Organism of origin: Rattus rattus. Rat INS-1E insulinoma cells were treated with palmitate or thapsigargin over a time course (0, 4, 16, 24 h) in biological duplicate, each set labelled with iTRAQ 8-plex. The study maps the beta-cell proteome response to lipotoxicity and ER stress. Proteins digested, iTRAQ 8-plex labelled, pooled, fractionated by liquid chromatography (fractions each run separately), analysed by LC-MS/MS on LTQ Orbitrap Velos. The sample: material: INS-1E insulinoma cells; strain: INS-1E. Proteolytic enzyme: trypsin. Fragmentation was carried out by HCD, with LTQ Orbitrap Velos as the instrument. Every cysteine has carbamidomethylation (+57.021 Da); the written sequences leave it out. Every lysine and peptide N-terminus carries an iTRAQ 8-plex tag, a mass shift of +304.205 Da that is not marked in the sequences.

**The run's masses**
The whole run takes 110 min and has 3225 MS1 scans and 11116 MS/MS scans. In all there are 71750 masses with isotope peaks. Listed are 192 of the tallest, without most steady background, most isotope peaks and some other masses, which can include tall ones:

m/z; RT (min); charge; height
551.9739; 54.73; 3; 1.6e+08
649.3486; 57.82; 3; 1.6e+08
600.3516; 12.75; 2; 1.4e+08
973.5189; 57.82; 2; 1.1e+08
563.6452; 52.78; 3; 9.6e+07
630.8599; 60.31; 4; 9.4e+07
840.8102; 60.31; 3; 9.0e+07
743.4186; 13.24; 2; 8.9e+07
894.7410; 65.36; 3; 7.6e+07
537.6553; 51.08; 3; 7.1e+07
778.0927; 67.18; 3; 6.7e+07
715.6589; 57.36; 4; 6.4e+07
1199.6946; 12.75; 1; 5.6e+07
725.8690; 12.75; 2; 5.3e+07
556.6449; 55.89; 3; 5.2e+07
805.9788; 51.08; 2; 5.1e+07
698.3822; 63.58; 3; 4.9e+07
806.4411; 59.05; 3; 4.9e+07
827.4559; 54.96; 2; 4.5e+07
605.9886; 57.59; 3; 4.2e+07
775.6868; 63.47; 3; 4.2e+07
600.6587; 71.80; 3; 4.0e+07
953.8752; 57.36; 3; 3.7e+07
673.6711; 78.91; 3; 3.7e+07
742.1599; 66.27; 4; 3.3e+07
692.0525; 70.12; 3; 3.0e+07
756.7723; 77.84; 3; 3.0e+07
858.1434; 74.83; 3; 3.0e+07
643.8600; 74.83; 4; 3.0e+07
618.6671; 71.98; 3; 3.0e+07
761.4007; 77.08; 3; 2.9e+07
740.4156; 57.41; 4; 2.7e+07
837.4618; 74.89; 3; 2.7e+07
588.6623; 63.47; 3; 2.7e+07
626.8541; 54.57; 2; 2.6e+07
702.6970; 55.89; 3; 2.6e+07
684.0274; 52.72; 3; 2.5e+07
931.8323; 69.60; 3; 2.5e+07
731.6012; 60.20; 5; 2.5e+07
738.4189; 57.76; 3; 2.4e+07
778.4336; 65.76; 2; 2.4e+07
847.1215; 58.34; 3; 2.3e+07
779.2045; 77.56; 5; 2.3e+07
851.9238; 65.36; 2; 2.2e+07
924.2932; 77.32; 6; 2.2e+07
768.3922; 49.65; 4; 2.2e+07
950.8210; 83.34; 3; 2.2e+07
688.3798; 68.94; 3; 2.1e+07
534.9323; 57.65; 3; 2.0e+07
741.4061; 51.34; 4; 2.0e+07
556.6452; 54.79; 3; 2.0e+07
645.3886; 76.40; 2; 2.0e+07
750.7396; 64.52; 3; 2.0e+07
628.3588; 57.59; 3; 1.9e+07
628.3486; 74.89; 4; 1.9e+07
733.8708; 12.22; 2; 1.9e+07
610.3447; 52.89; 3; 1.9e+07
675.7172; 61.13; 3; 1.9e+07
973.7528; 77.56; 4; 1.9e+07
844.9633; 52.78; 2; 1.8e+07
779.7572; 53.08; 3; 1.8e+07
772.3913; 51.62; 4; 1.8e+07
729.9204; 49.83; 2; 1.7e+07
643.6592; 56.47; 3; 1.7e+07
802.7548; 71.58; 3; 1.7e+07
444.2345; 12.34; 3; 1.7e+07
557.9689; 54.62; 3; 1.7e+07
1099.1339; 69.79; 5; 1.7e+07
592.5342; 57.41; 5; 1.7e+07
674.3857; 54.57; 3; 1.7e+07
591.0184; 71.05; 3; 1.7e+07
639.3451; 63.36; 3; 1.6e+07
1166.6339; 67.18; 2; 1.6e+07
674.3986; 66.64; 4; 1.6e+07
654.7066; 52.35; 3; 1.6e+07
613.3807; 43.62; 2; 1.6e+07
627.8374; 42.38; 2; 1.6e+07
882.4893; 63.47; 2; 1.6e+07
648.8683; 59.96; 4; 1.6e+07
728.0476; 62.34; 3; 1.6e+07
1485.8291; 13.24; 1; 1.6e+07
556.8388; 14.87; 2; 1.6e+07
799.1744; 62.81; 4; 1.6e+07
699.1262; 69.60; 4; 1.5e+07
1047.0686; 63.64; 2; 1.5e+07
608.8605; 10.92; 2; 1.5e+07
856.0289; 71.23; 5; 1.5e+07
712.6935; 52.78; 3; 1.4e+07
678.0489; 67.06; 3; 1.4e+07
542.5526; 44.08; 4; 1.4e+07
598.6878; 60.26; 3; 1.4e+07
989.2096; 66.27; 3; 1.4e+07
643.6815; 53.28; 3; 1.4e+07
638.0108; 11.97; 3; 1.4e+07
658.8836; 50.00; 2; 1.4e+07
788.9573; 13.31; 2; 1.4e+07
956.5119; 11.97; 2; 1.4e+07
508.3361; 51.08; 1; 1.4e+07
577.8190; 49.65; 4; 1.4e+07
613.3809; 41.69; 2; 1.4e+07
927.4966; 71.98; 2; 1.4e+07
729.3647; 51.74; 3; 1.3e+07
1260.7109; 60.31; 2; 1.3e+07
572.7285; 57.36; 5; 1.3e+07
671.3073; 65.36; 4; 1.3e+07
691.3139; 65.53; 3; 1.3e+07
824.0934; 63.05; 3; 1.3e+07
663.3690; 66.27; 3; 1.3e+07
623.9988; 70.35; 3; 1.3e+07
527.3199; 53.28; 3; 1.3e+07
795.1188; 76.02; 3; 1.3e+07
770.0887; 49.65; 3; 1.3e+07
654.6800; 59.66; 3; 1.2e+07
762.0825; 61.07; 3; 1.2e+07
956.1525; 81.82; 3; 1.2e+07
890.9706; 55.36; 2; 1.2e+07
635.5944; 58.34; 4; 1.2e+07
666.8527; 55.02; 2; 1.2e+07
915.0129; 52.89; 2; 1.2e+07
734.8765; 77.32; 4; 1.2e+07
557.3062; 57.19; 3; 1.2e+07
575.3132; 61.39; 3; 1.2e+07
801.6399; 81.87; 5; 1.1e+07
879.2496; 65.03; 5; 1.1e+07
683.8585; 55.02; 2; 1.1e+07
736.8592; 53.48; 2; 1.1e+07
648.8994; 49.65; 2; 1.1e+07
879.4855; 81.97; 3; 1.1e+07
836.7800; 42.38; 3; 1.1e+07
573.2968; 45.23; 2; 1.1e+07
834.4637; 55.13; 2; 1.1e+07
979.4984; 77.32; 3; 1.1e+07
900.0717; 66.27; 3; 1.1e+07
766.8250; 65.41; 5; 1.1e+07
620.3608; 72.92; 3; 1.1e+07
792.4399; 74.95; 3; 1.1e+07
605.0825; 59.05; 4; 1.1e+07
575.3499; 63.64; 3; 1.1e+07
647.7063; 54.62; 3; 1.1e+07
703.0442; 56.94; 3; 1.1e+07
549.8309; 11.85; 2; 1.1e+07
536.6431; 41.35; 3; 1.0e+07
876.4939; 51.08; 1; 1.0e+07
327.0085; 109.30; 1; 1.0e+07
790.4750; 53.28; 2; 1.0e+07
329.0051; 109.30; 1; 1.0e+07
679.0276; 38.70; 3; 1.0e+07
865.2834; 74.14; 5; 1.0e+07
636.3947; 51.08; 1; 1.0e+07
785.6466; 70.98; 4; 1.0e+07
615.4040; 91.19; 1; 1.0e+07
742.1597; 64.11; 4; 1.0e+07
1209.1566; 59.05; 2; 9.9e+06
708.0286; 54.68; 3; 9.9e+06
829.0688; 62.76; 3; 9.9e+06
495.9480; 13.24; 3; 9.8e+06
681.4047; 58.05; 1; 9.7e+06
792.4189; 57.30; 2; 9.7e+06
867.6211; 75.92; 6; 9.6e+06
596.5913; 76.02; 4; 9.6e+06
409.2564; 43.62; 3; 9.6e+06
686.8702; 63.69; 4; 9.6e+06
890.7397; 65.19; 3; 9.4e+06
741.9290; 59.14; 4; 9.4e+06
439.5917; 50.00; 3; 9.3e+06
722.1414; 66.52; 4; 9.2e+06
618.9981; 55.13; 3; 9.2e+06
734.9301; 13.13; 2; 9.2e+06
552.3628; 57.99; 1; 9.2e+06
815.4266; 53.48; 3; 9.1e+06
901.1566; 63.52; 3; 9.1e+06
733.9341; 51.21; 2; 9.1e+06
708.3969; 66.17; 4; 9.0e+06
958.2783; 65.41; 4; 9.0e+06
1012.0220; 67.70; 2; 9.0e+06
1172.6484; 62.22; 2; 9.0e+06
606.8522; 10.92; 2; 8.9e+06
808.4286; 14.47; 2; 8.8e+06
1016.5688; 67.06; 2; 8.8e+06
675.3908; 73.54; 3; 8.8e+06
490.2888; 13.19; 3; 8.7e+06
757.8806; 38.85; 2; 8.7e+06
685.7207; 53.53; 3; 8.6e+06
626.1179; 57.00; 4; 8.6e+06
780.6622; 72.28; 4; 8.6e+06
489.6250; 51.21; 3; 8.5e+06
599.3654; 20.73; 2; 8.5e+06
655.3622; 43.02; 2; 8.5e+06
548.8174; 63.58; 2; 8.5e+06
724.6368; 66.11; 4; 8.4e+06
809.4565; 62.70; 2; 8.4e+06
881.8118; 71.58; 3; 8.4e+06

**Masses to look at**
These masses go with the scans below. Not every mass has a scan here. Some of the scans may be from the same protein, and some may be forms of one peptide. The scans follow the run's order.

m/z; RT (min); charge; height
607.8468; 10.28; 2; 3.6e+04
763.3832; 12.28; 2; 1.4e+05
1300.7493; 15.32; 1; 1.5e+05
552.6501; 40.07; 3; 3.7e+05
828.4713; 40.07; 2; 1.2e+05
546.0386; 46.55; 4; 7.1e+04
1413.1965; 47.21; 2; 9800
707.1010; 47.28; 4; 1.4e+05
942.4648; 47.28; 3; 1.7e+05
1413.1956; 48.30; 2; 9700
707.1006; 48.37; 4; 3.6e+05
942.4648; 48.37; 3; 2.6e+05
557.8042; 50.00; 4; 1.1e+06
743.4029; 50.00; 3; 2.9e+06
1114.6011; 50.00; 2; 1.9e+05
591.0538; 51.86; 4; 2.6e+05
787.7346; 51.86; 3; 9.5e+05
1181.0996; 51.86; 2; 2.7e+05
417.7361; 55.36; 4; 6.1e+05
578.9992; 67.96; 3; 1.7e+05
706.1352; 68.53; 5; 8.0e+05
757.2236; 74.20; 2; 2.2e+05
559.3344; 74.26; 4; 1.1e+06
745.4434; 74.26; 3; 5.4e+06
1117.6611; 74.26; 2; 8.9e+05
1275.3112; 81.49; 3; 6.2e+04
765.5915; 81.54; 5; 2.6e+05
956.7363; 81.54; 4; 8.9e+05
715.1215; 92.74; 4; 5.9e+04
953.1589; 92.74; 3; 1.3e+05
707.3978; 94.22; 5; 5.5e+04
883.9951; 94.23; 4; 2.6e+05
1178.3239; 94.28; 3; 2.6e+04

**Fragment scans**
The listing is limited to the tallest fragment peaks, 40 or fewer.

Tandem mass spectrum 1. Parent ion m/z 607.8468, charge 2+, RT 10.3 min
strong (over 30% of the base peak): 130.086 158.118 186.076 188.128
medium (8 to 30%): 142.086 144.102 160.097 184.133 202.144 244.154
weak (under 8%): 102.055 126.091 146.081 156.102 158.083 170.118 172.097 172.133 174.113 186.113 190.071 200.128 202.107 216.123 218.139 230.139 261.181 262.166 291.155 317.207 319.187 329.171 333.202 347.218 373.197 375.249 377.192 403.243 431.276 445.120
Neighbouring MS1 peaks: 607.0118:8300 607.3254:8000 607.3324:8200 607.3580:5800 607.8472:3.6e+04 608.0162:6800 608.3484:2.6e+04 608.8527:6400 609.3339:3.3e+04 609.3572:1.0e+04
Interpretation: no peptide assigned

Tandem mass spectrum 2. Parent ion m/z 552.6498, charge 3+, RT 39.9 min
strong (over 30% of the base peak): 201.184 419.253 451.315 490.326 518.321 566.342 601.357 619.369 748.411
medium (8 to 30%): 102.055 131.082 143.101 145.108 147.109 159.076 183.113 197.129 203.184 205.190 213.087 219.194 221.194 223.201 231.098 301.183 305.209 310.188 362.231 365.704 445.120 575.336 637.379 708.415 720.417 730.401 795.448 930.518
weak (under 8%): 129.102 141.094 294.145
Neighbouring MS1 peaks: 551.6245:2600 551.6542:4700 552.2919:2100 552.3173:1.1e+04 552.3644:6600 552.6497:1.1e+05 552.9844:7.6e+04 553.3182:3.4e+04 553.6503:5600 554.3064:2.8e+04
Interpretation: GGVTEISAADK
Confidence: 0.99
Alternative assignments: none
Fragment annotation: Imm-E = 102.055, int SA-CO = 131.082, int SA = 159.076, int TE-H2O = 213.087, int TE = 231.098, cleaved tag = 305.209, y3-H2O++ = 310.188, b1 = 362.231, b2 = 419.253, y1 = 451.315, a3 = 490.326, b3 = 518.321, y2 = 566.342, b4-H2O = 601.357, b4 = 619.369, y3 = 637.379, y4 = 708.415, a5 = 720.417, b5-H2O = 730.401, b5 = 748.411, y5 = 795.448, b7-H2O = 930.518

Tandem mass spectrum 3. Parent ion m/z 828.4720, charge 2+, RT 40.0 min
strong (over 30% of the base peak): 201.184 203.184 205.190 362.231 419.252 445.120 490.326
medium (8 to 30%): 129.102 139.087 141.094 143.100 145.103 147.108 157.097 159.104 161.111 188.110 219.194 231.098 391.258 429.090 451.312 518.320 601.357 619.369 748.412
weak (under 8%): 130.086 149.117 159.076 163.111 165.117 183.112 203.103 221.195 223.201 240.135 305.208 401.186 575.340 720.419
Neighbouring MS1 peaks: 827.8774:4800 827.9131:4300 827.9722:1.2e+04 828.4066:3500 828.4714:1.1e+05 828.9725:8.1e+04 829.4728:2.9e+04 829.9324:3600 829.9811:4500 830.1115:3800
The same neutral mass as scan 2, in a different charge state and at about the same time. The peaks in common include scan 2's b1, b2, b3, b4, b5 and y1.
Interpretation: GGVTEISAADK
Confidence: 0.99
Alternative assignments: none
Fragment annotation: cleaved tag = 305.208, b1 = 362.231, a2 = 391.258, b2 = 419.252, y1 = 451.312, a3 = 490.326, b3 = 518.320, b4-H2O = 601.357, b4 = 619.369, a5 = 720.419, b5 = 748.412

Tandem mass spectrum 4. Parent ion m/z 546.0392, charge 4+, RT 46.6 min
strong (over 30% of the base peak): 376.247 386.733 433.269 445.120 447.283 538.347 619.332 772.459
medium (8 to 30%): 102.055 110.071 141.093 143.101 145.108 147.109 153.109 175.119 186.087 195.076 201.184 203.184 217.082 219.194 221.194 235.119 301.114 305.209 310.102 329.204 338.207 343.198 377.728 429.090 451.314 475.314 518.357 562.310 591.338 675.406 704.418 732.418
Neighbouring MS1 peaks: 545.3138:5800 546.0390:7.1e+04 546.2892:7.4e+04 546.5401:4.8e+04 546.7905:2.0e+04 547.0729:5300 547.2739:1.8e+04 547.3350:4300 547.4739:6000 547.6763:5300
Interpretation: AAN[Deamidated]GLETDANFPHSK
Confidence: 0.65
Alternative assignments: something else (0.35)
Fragment annotation: Imm-E = 102.055, Imm-H = 110.071, int AN = 186.087, int TD = 217.082, int PH = 235.119, int DAN = 301.114, cleaved tag = 305.209, y3-H2O++ = 329.204, y3++ = 338.207, b1 = 376.247, y4-H2O++ = 377.728, y4++ = 386.733, b2 = 447.283, y1 = 451.314, y2 = 538.347, b3 = 562.310, a4 = 591.338, b4 = 619.332, y3 = 675.406, a5 = 704.418, b5 = 732.418, y4 = 772.459

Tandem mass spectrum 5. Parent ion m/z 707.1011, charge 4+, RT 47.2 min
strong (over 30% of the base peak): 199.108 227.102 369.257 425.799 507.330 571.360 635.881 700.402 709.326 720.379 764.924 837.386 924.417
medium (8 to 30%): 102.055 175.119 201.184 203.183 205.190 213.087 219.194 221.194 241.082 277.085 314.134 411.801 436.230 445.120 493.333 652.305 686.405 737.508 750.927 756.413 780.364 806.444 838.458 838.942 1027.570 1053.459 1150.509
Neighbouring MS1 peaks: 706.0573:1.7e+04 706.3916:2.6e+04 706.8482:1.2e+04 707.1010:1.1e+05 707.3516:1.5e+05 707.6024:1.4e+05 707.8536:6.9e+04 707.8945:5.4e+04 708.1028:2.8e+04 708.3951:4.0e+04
Interpretation: KIYQEEEM[Oxidation]PESGAGSEFNR
Confidence: 0.99
Alternative assignments: none
Fragment annotation: Imm-E = 102.055, y1 = 175.119, int PE-CO = 199.108, int PE = 227.102, int EM[Oxidation] = 277.085, int PES = 314.134, b1++ = 369.257, b2++ = 425.799, y3 = 436.230, b3++ = 507.330, b4++ = 571.360, b5++ = 635.881, y5 = 652.305, b6++ = 700.402, y6 = 709.326, b1 = 737.508, b7-NH3++ = 756.413, b7++ = 764.924, y7 = 780.364, y8 = 837.386, y9 = 924.417, y10 = 1053.459, y11 = 1150.509

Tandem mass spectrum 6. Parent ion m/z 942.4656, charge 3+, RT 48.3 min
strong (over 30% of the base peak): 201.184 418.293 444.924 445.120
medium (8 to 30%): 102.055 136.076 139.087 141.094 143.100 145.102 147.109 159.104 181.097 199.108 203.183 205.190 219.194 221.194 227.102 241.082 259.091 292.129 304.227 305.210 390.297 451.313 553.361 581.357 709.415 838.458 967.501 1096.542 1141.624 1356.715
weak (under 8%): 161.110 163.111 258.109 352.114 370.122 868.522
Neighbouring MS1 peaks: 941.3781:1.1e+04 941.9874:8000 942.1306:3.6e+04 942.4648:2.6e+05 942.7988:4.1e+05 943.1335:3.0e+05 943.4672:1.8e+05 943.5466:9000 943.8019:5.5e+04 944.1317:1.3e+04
Interpretation: IYQEEEM[Oxidation]PESGAGSEFNRK
Confidence: 0.99
Alternative assignments: none
Fragment annotation: Imm-E = 102.055, Imm-Y = 136.076, cleaved tag = 305.210, a1 = 390.297, b1 = 418.293, y1 = 451.313, a2 = 553.361, b2 = 581.357, b3 = 709.415, b4 = 838.458, y4 = 868.522, b5 = 967.501, b6 = 1096.542, y7 = 1141.624, y10 = 1356.715

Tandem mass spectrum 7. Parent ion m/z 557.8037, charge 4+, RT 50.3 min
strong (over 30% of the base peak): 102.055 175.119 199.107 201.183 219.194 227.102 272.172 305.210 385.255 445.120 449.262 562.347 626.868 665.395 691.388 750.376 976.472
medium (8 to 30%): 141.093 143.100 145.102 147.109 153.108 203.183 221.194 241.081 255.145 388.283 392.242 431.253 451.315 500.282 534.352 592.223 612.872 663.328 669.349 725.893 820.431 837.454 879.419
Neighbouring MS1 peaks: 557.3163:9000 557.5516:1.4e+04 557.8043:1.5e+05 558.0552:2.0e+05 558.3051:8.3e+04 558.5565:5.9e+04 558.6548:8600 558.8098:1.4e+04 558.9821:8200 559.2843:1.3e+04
Interpretation: SGLEEKPESYDIPR
Confidence: 0.99
Alternative assignments: none
Fragment annotation: Imm-E = 102.055, y1 = 175.119, int PE-CO = 199.107, int PE = 227.102, y2-NH3 = 255.145, y2 = 272.172, cleaved tag = 305.210, y3 = 385.255, b1 = 392.242, b2-H2O = 431.253, b2 = 449.262, y4 = 500.282, a3 = 534.352, b3 = 562.347, int PESYD = 592.223, b6++ = 626.868, b4 = 691.388, y6 = 750.376, b5 = 820.431, y7 = 879.419, y8 = 976.472

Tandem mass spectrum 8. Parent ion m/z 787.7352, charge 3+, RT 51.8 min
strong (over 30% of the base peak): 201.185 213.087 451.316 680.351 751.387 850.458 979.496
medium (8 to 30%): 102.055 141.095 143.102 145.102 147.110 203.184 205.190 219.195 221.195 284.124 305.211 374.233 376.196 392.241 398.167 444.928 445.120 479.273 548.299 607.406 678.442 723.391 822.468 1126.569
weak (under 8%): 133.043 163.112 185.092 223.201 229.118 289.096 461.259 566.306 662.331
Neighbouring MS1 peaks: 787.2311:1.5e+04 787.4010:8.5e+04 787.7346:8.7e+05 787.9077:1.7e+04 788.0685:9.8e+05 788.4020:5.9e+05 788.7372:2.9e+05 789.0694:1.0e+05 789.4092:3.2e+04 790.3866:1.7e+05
Interpretation: SSSNAVEFPDANCAGVK
Confidence: 0.99
Alternative assignments: none
Fragment annotation: Imm-E = 102.055, Imm-C(cam) = 133.043, int PD-CO = 185.092, int PD = 213.087, int VE = 229.118, int PDA = 284.124, int CAG = 289.096, cleaved tag = 305.211, b1 = 392.241, int PDAN = 398.167, y1 = 451.316, b2-H2O = 461.259, b2 = 479.273, b3-H2O = 548.299, b3 = 566.306, y3 = 607.406, b4-H2O = 662.331, y4 = 678.442, b4 = 680.351, a5 = 723.391, b5 = 751.387, a6 = 822.468, b6 = 850.458, b7 = 979.496, b8 = 1126.569

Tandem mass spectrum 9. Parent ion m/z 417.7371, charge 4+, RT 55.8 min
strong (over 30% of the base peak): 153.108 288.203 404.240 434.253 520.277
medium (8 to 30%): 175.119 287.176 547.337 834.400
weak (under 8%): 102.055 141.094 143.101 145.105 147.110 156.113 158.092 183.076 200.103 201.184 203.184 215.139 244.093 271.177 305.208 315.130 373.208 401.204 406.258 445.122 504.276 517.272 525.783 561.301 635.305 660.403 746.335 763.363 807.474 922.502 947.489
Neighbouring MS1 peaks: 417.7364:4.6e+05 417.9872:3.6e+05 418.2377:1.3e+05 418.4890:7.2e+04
Interpretation: ELAQQYETILR
Confidence: 0.99
Alternative assignments: none
Fragment annotation: Imm-E = 102.055, y1-NH3 = 158.092, y1 = 175.119, int AQ = 200.103, int TI = 215.139, y2-NH3 = 271.177, y2 = 288.203, cleaved tag = 305.208, a1 = 406.258, b1 = 434.253, y8-NH3++ = 517.272, y8++ = 525.783, b2 = 547.337, y9++ = 561.301, y7 = 922.502

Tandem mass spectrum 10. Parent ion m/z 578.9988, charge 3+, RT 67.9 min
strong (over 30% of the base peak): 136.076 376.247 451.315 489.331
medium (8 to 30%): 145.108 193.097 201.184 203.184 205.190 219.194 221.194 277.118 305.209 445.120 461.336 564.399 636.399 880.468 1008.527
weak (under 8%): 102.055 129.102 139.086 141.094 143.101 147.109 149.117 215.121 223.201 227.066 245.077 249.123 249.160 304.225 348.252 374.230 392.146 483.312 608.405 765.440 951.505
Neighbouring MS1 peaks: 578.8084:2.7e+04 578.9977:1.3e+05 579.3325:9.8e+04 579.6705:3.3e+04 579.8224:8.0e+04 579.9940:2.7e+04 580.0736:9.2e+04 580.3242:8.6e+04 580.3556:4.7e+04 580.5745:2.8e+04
Interpretation: ALFEDAGYLK
Confidence: 0.99
Alternative assignments: none
Fragment annotation: Imm-E = 102.055, Imm-Y = 136.076, int ED-H2O = 227.066, int ED = 245.077, int FE-CO = 249.123, int FE = 277.118, cleaved tag = 305.209, a1 = 348.252, b1 = 376.247, int FED = 392.146, y1 = 451.315, a2 = 461.336, b2 = 489.331, y2 = 564.399, a3 = 608.405, b3 = 636.399, b4 = 765.440, b5 = 880.468, b6 = 951.505, b7 = 1008.527

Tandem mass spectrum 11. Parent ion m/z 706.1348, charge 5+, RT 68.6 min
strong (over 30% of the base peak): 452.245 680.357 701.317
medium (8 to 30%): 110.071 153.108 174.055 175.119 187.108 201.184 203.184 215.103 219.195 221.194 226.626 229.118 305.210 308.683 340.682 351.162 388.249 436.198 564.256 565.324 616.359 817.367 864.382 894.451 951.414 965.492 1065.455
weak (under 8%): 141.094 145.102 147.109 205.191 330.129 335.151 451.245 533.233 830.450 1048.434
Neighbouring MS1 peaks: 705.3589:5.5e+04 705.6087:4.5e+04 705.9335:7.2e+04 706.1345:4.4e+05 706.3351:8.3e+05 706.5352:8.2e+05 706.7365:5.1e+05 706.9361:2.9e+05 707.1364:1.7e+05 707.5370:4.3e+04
Interpretation: M[Oxidation]IDVDALTDKECDW[Dioxidation]LNSYHQTCR
Confidence: 0.80
Alternative assignments: something else (0.20)
Fragment annotation: Imm-H = 110.071, y1 = 175.119, int DV-CO = 187.108, int DV = 215.103, int ID = 229.118, cleaved tag = 305.210, int DVD = 330.129, y2 = 335.151, y5++ = 351.162, y3 = 436.198, b1 = 452.245, y8++ = 533.233, y4 = 564.256, b2 = 565.324, b3-CH4SO = 616.359, b3 = 680.357, y5 = 701.317, b5-CH4SO = 830.450, y6 = 864.382, b5 = 894.451, y7 = 951.414, b6 = 965.492, y8-NH3 = 1048.434, y8 = 1065.455

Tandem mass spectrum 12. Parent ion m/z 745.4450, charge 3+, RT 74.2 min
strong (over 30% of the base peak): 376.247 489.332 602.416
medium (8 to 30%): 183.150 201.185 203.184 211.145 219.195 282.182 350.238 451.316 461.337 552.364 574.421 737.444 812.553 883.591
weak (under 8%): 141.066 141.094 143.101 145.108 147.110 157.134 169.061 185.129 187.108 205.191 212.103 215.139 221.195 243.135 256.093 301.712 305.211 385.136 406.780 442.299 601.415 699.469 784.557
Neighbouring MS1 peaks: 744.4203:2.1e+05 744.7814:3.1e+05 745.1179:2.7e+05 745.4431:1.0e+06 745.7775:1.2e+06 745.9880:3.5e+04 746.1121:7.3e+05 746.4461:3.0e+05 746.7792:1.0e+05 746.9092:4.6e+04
Interpretation: ALLPLALEGTDVGQTK
Confidence: 0.99
Alternative assignments: none
Fragment annotation: int LA-CO = 157.134, int LP-CO = 183.150, int LA = 185.129, int LP = 211.145, int LE-CO = 215.139, int LE = 243.135, int PLA = 282.182, cleaved tag = 305.211, b1 = 376.247, y1 = 451.316, a2 = 461.337, b2 = 489.332, y2 = 552.364, a3 = 574.421, b3 = 602.416, b4 = 699.469, y4 = 737.444, a5 = 784.557, b5 = 812.553, b6 = 883.591

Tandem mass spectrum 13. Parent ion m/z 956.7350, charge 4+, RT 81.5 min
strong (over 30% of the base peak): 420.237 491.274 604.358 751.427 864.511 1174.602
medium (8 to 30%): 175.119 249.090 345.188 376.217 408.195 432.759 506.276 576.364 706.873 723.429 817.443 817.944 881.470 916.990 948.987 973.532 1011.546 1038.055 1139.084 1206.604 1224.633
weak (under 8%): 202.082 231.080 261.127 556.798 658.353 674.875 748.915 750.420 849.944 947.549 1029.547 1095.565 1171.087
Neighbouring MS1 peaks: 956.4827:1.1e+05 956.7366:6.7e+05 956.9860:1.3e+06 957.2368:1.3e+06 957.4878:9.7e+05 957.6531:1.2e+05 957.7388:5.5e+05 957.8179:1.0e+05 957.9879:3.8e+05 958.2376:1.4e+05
Interpretation: DAIFIM[Oxidation]TSNVASDEIAQHALQLRQEALEM[Oxidation]SR
Confidence: 0.90
Alternative assignments: none
Fragment annotation: y1 = 175.119, int SN = 202.082, int M[Oxidation]T-H2O = 231.080, int M[Oxidation]T = 249.090, int IM[Oxidation] = 261.127, y3-CH4SO = 345.188, int FIM[Oxidation] = 408.195, b1 = 420.237, b2 = 491.274, a3 = 576.364, b3 = 604.358, y6-CH4SO = 658.353, a4 = 723.429, b4 = 751.427, b5 = 864.511, y16-CH4SO++ = 916.990, b6-CH4SO = 947.549, y16++ = 948.987, b6 = 1011.546, y20-CH4SO++ = 1139.084, y20++ = 1171.087, y21-CH4SO++ = 1174.602, y21++ = 1206.604, b20++ = 1224.633

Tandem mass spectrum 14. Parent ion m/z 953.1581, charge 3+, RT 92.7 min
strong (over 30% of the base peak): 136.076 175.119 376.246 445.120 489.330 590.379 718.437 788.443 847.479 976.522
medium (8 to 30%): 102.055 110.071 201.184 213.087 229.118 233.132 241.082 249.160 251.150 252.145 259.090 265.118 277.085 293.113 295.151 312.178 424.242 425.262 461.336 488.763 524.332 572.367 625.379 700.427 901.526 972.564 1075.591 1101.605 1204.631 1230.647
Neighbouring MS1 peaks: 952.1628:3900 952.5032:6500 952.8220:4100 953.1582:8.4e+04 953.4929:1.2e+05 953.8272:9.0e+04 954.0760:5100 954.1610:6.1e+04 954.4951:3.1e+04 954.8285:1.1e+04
Interpretation: ALTQEEVEM[Oxidation]LYEEALYTVLHR
Confidence: 0.99
Alternative assignments: none
Fragment annotation: Imm-E = 102.055, Imm-H = 110.071, Imm-Y = 136.076, y1 = 175.119, int EV = 229.118, int EE-H2O = 241.082, int LH = 251.150, int EE = 259.090, int YT = 265.118, int EM[Oxidation] = 277.085, int YE = 293.113, y2-NH3 = 295.151, y2 = 312.178, b1 = 376.246, y3 = 425.262, a2 = 461.336, b2 = 489.330, y4 = 524.332, b3-H2O = 572.367, b3 = 590.379, y5 = 625.379, b4-H2O = 700.427, b4 = 718.437, y6 = 788.443, b5 = 847.479, y7 = 901.526, y8 = 972.564, b6 = 976.522, b7 = 1075.591, y9 = 1101.605, b8 = 1204.631, y10 = 1230.647

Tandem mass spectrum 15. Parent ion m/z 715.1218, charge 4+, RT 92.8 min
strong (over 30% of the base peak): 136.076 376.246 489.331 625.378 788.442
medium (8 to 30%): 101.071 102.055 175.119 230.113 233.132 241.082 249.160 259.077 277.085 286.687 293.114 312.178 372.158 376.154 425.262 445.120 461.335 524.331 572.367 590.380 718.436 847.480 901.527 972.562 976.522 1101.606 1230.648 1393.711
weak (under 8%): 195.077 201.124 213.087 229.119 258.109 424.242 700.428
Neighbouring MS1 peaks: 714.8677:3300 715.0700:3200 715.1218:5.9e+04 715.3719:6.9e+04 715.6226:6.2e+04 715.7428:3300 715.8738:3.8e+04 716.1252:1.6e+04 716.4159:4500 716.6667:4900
The same neutral mass as scan 14, at another charge and at about the same time. The peaks in common include that scan's y3, y4, y5, y6, y7, y8, y9 and y10.
Interpretation: ALTQEEVEM[Oxidation]LYEEALYTVLHR
Confidence: 0.99
Alternative assignments: none
Fragment annotation: Imm-Q = 101.071, Imm-E = 102.055, Imm-Y = 136.076, y1 = 175.119, int TV = 201.124, int EV = 229.119, int TQ = 230.113, int QE = 258.109, int EM[Oxidation]-H2O = 259.077, int EM[Oxidation] = 277.085, int YE = 293.114, y2 = 312.178, int VEM[Oxidation] = 376.154, b1 = 376.246, y3 = 425.262, a2 = 461.335, b2 = 489.331, y4 = 524.331, b3-H2O = 572.367, b3 = 590.380, y5 = 625.378, b4-H2O = 700.428, b4 = 718.436, y6 = 788.442, b5 = 847.480, y7 = 901.527, y8 = 972.562, b6 = 976.522, y9 = 1101.606, y10 = 1230.648, y11 = 1393.711

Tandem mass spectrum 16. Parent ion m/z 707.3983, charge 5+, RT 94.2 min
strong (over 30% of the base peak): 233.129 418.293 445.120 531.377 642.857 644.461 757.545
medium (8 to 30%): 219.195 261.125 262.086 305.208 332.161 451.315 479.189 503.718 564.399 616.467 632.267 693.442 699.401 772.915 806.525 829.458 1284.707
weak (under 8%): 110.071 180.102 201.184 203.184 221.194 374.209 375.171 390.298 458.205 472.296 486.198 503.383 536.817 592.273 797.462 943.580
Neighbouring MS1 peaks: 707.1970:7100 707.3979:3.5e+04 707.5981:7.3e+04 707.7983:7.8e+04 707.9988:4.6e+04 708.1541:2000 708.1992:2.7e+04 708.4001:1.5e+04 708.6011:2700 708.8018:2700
Interpretation: ILLLPYAGNELNM[Oxidation]IIM[Oxidation]LPDEHIELK
Confidence: 0.99
Alternative assignments: none
Fragment annotation: Imm-H = 110.071, int PY-CO = 233.129, int PY = 261.125, int NM[Oxidation] = 262.086, cleaved tag = 305.208, int PYA = 332.161, int LPY = 374.209, int LNM[Oxidation] = 375.171, a1 = 390.298, b1 = 418.293, y1 = 451.315, y5++ = 472.296, int PDEH = 479.189, a2 = 503.383, b2 = 531.377, y6++ = 536.817, y2 = 564.399, int PDEHI = 592.273, a3 = 616.467, int PYAGNE = 632.267, y8++ = 642.857, b3 = 644.461, y3 = 693.442, y9++ = 699.401, b4 = 757.545, y10++ = 772.915, y11-CH4SO++ = 797.462, y4 = 806.525, y11++ = 829.458, y5 = 943.580, y8 = 1284.707

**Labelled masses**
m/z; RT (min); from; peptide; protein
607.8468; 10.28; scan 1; no label; -
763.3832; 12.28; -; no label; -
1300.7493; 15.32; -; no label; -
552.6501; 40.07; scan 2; GGVTEISAADK; Xpnpep1
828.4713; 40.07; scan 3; GGVTEISAADK; Xpnpep1
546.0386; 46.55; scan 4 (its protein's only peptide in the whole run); AAN[Deamidated]GLETDANFPHSK (uncertain); Luzp1, if the peptide is right (rests on one peptide)
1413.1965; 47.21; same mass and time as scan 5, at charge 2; KIYQEEEM[Oxidation]PESGAGSEFNR; Gtf2f1
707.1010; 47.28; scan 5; KIYQEEEM[Oxidation]PESGAGSEFNR; Gtf2f1
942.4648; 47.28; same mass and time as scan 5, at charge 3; KIYQEEEM[Oxidation]PESGAGSEFNR; Gtf2f1
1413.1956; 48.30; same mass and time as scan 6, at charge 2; IYQEEEM[Oxidation]PESGAGSEFNRK; Gtf2f1
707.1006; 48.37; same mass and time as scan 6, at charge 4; IYQEEEM[Oxidation]PESGAGSEFNRK; Gtf2f1
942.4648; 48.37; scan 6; IYQEEEM[Oxidation]PESGAGSEFNRK; Gtf2f1
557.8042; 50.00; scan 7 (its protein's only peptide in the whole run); SGLEEKPESYDIPR; Cox15 (rests on one peptide)
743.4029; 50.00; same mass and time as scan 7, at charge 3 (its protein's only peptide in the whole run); SGLEEKPESYDIPR; Cox15 (rests on one peptide)
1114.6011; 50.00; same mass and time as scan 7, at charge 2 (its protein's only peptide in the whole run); SGLEEKPESYDIPR; Cox15 (rests on one peptide)
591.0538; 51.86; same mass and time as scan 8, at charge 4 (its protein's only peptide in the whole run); SSSNAVEFPDANCAGVK; Luzp1 (rests on one peptide)
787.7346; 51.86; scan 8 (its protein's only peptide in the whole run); SSSNAVEFPDANCAGVK; Luzp1 (rests on one peptide)
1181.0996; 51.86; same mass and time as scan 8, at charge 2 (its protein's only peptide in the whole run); SSSNAVEFPDANCAGVK; Luzp1 (rests on one peptide)
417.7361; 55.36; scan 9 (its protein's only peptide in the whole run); ELAQQYETILR; Sv2a (rests on one peptide)
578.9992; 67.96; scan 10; ALFEDAGYLK; Baiap3
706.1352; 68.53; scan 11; M[Oxidation]IDVDALTDKECDW[Dioxidation]LNSYHQTCR (uncertain); Xpnpep1, if the peptide is right
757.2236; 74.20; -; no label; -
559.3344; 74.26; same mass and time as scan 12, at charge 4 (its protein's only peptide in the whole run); ALLPLALEGTDVGQTK; Unc45a (rests on one peptide)
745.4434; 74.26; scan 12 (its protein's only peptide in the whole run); ALLPLALEGTDVGQTK; Unc45a (rests on one peptide)
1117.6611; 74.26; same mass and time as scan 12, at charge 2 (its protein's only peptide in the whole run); ALLPLALEGTDVGQTK; Unc45a (rests on one peptide)
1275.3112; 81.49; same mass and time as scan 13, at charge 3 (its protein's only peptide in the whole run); DAIFIM[Oxidation]TSNVASDEIAQHALQLRQEALEM[Oxidation]SR; Clpb (rests on one peptide)
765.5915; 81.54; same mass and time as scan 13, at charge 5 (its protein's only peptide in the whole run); DAIFIM[Oxidation]TSNVASDEIAQHALQLRQEALEM[Oxidation]SR; Clpb (rests on one peptide)
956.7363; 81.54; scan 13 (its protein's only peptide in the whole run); DAIFIM[Oxidation]TSNVASDEIAQHALQLRQEALEM[Oxidation]SR; Clpb (rests on one peptide)
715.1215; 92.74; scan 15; ALTQEEVEM[Oxidation]LYEEALYTVLHR; Baiap3
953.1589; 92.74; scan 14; ALTQEEVEM[Oxidation]LYEEALYTVLHR; Baiap3
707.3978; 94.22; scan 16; ILLLPYAGNELNM[Oxidation]IIM[Oxidation]LPDEHIELK; Serpinb6a
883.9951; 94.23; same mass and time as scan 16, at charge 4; ILLLPYAGNELNM[Oxidation]IIM[Oxidation]LPDEHIELK; Serpinb6a
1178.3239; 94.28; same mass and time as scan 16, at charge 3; ILLLPYAGNELNM[Oxidation]IIM[Oxidation]LPDEHIELK; Serpinb6a

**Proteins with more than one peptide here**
- Scans 5 and 6: 2 peptides of General transcription factor IIF subunit 1 (Gtf2f1, Q6AY96, Rattus norvegicus). These scans cover residues 55-74 of its 508 residues.
- Scans 10, 14 and 15: 2 peptides of BAI1-associated protein 3 (Baiap3, A0ABK0LCH6, Rattus norvegicus). These scans cover residues 93-113 and 1310-1319 of its 1405 residues.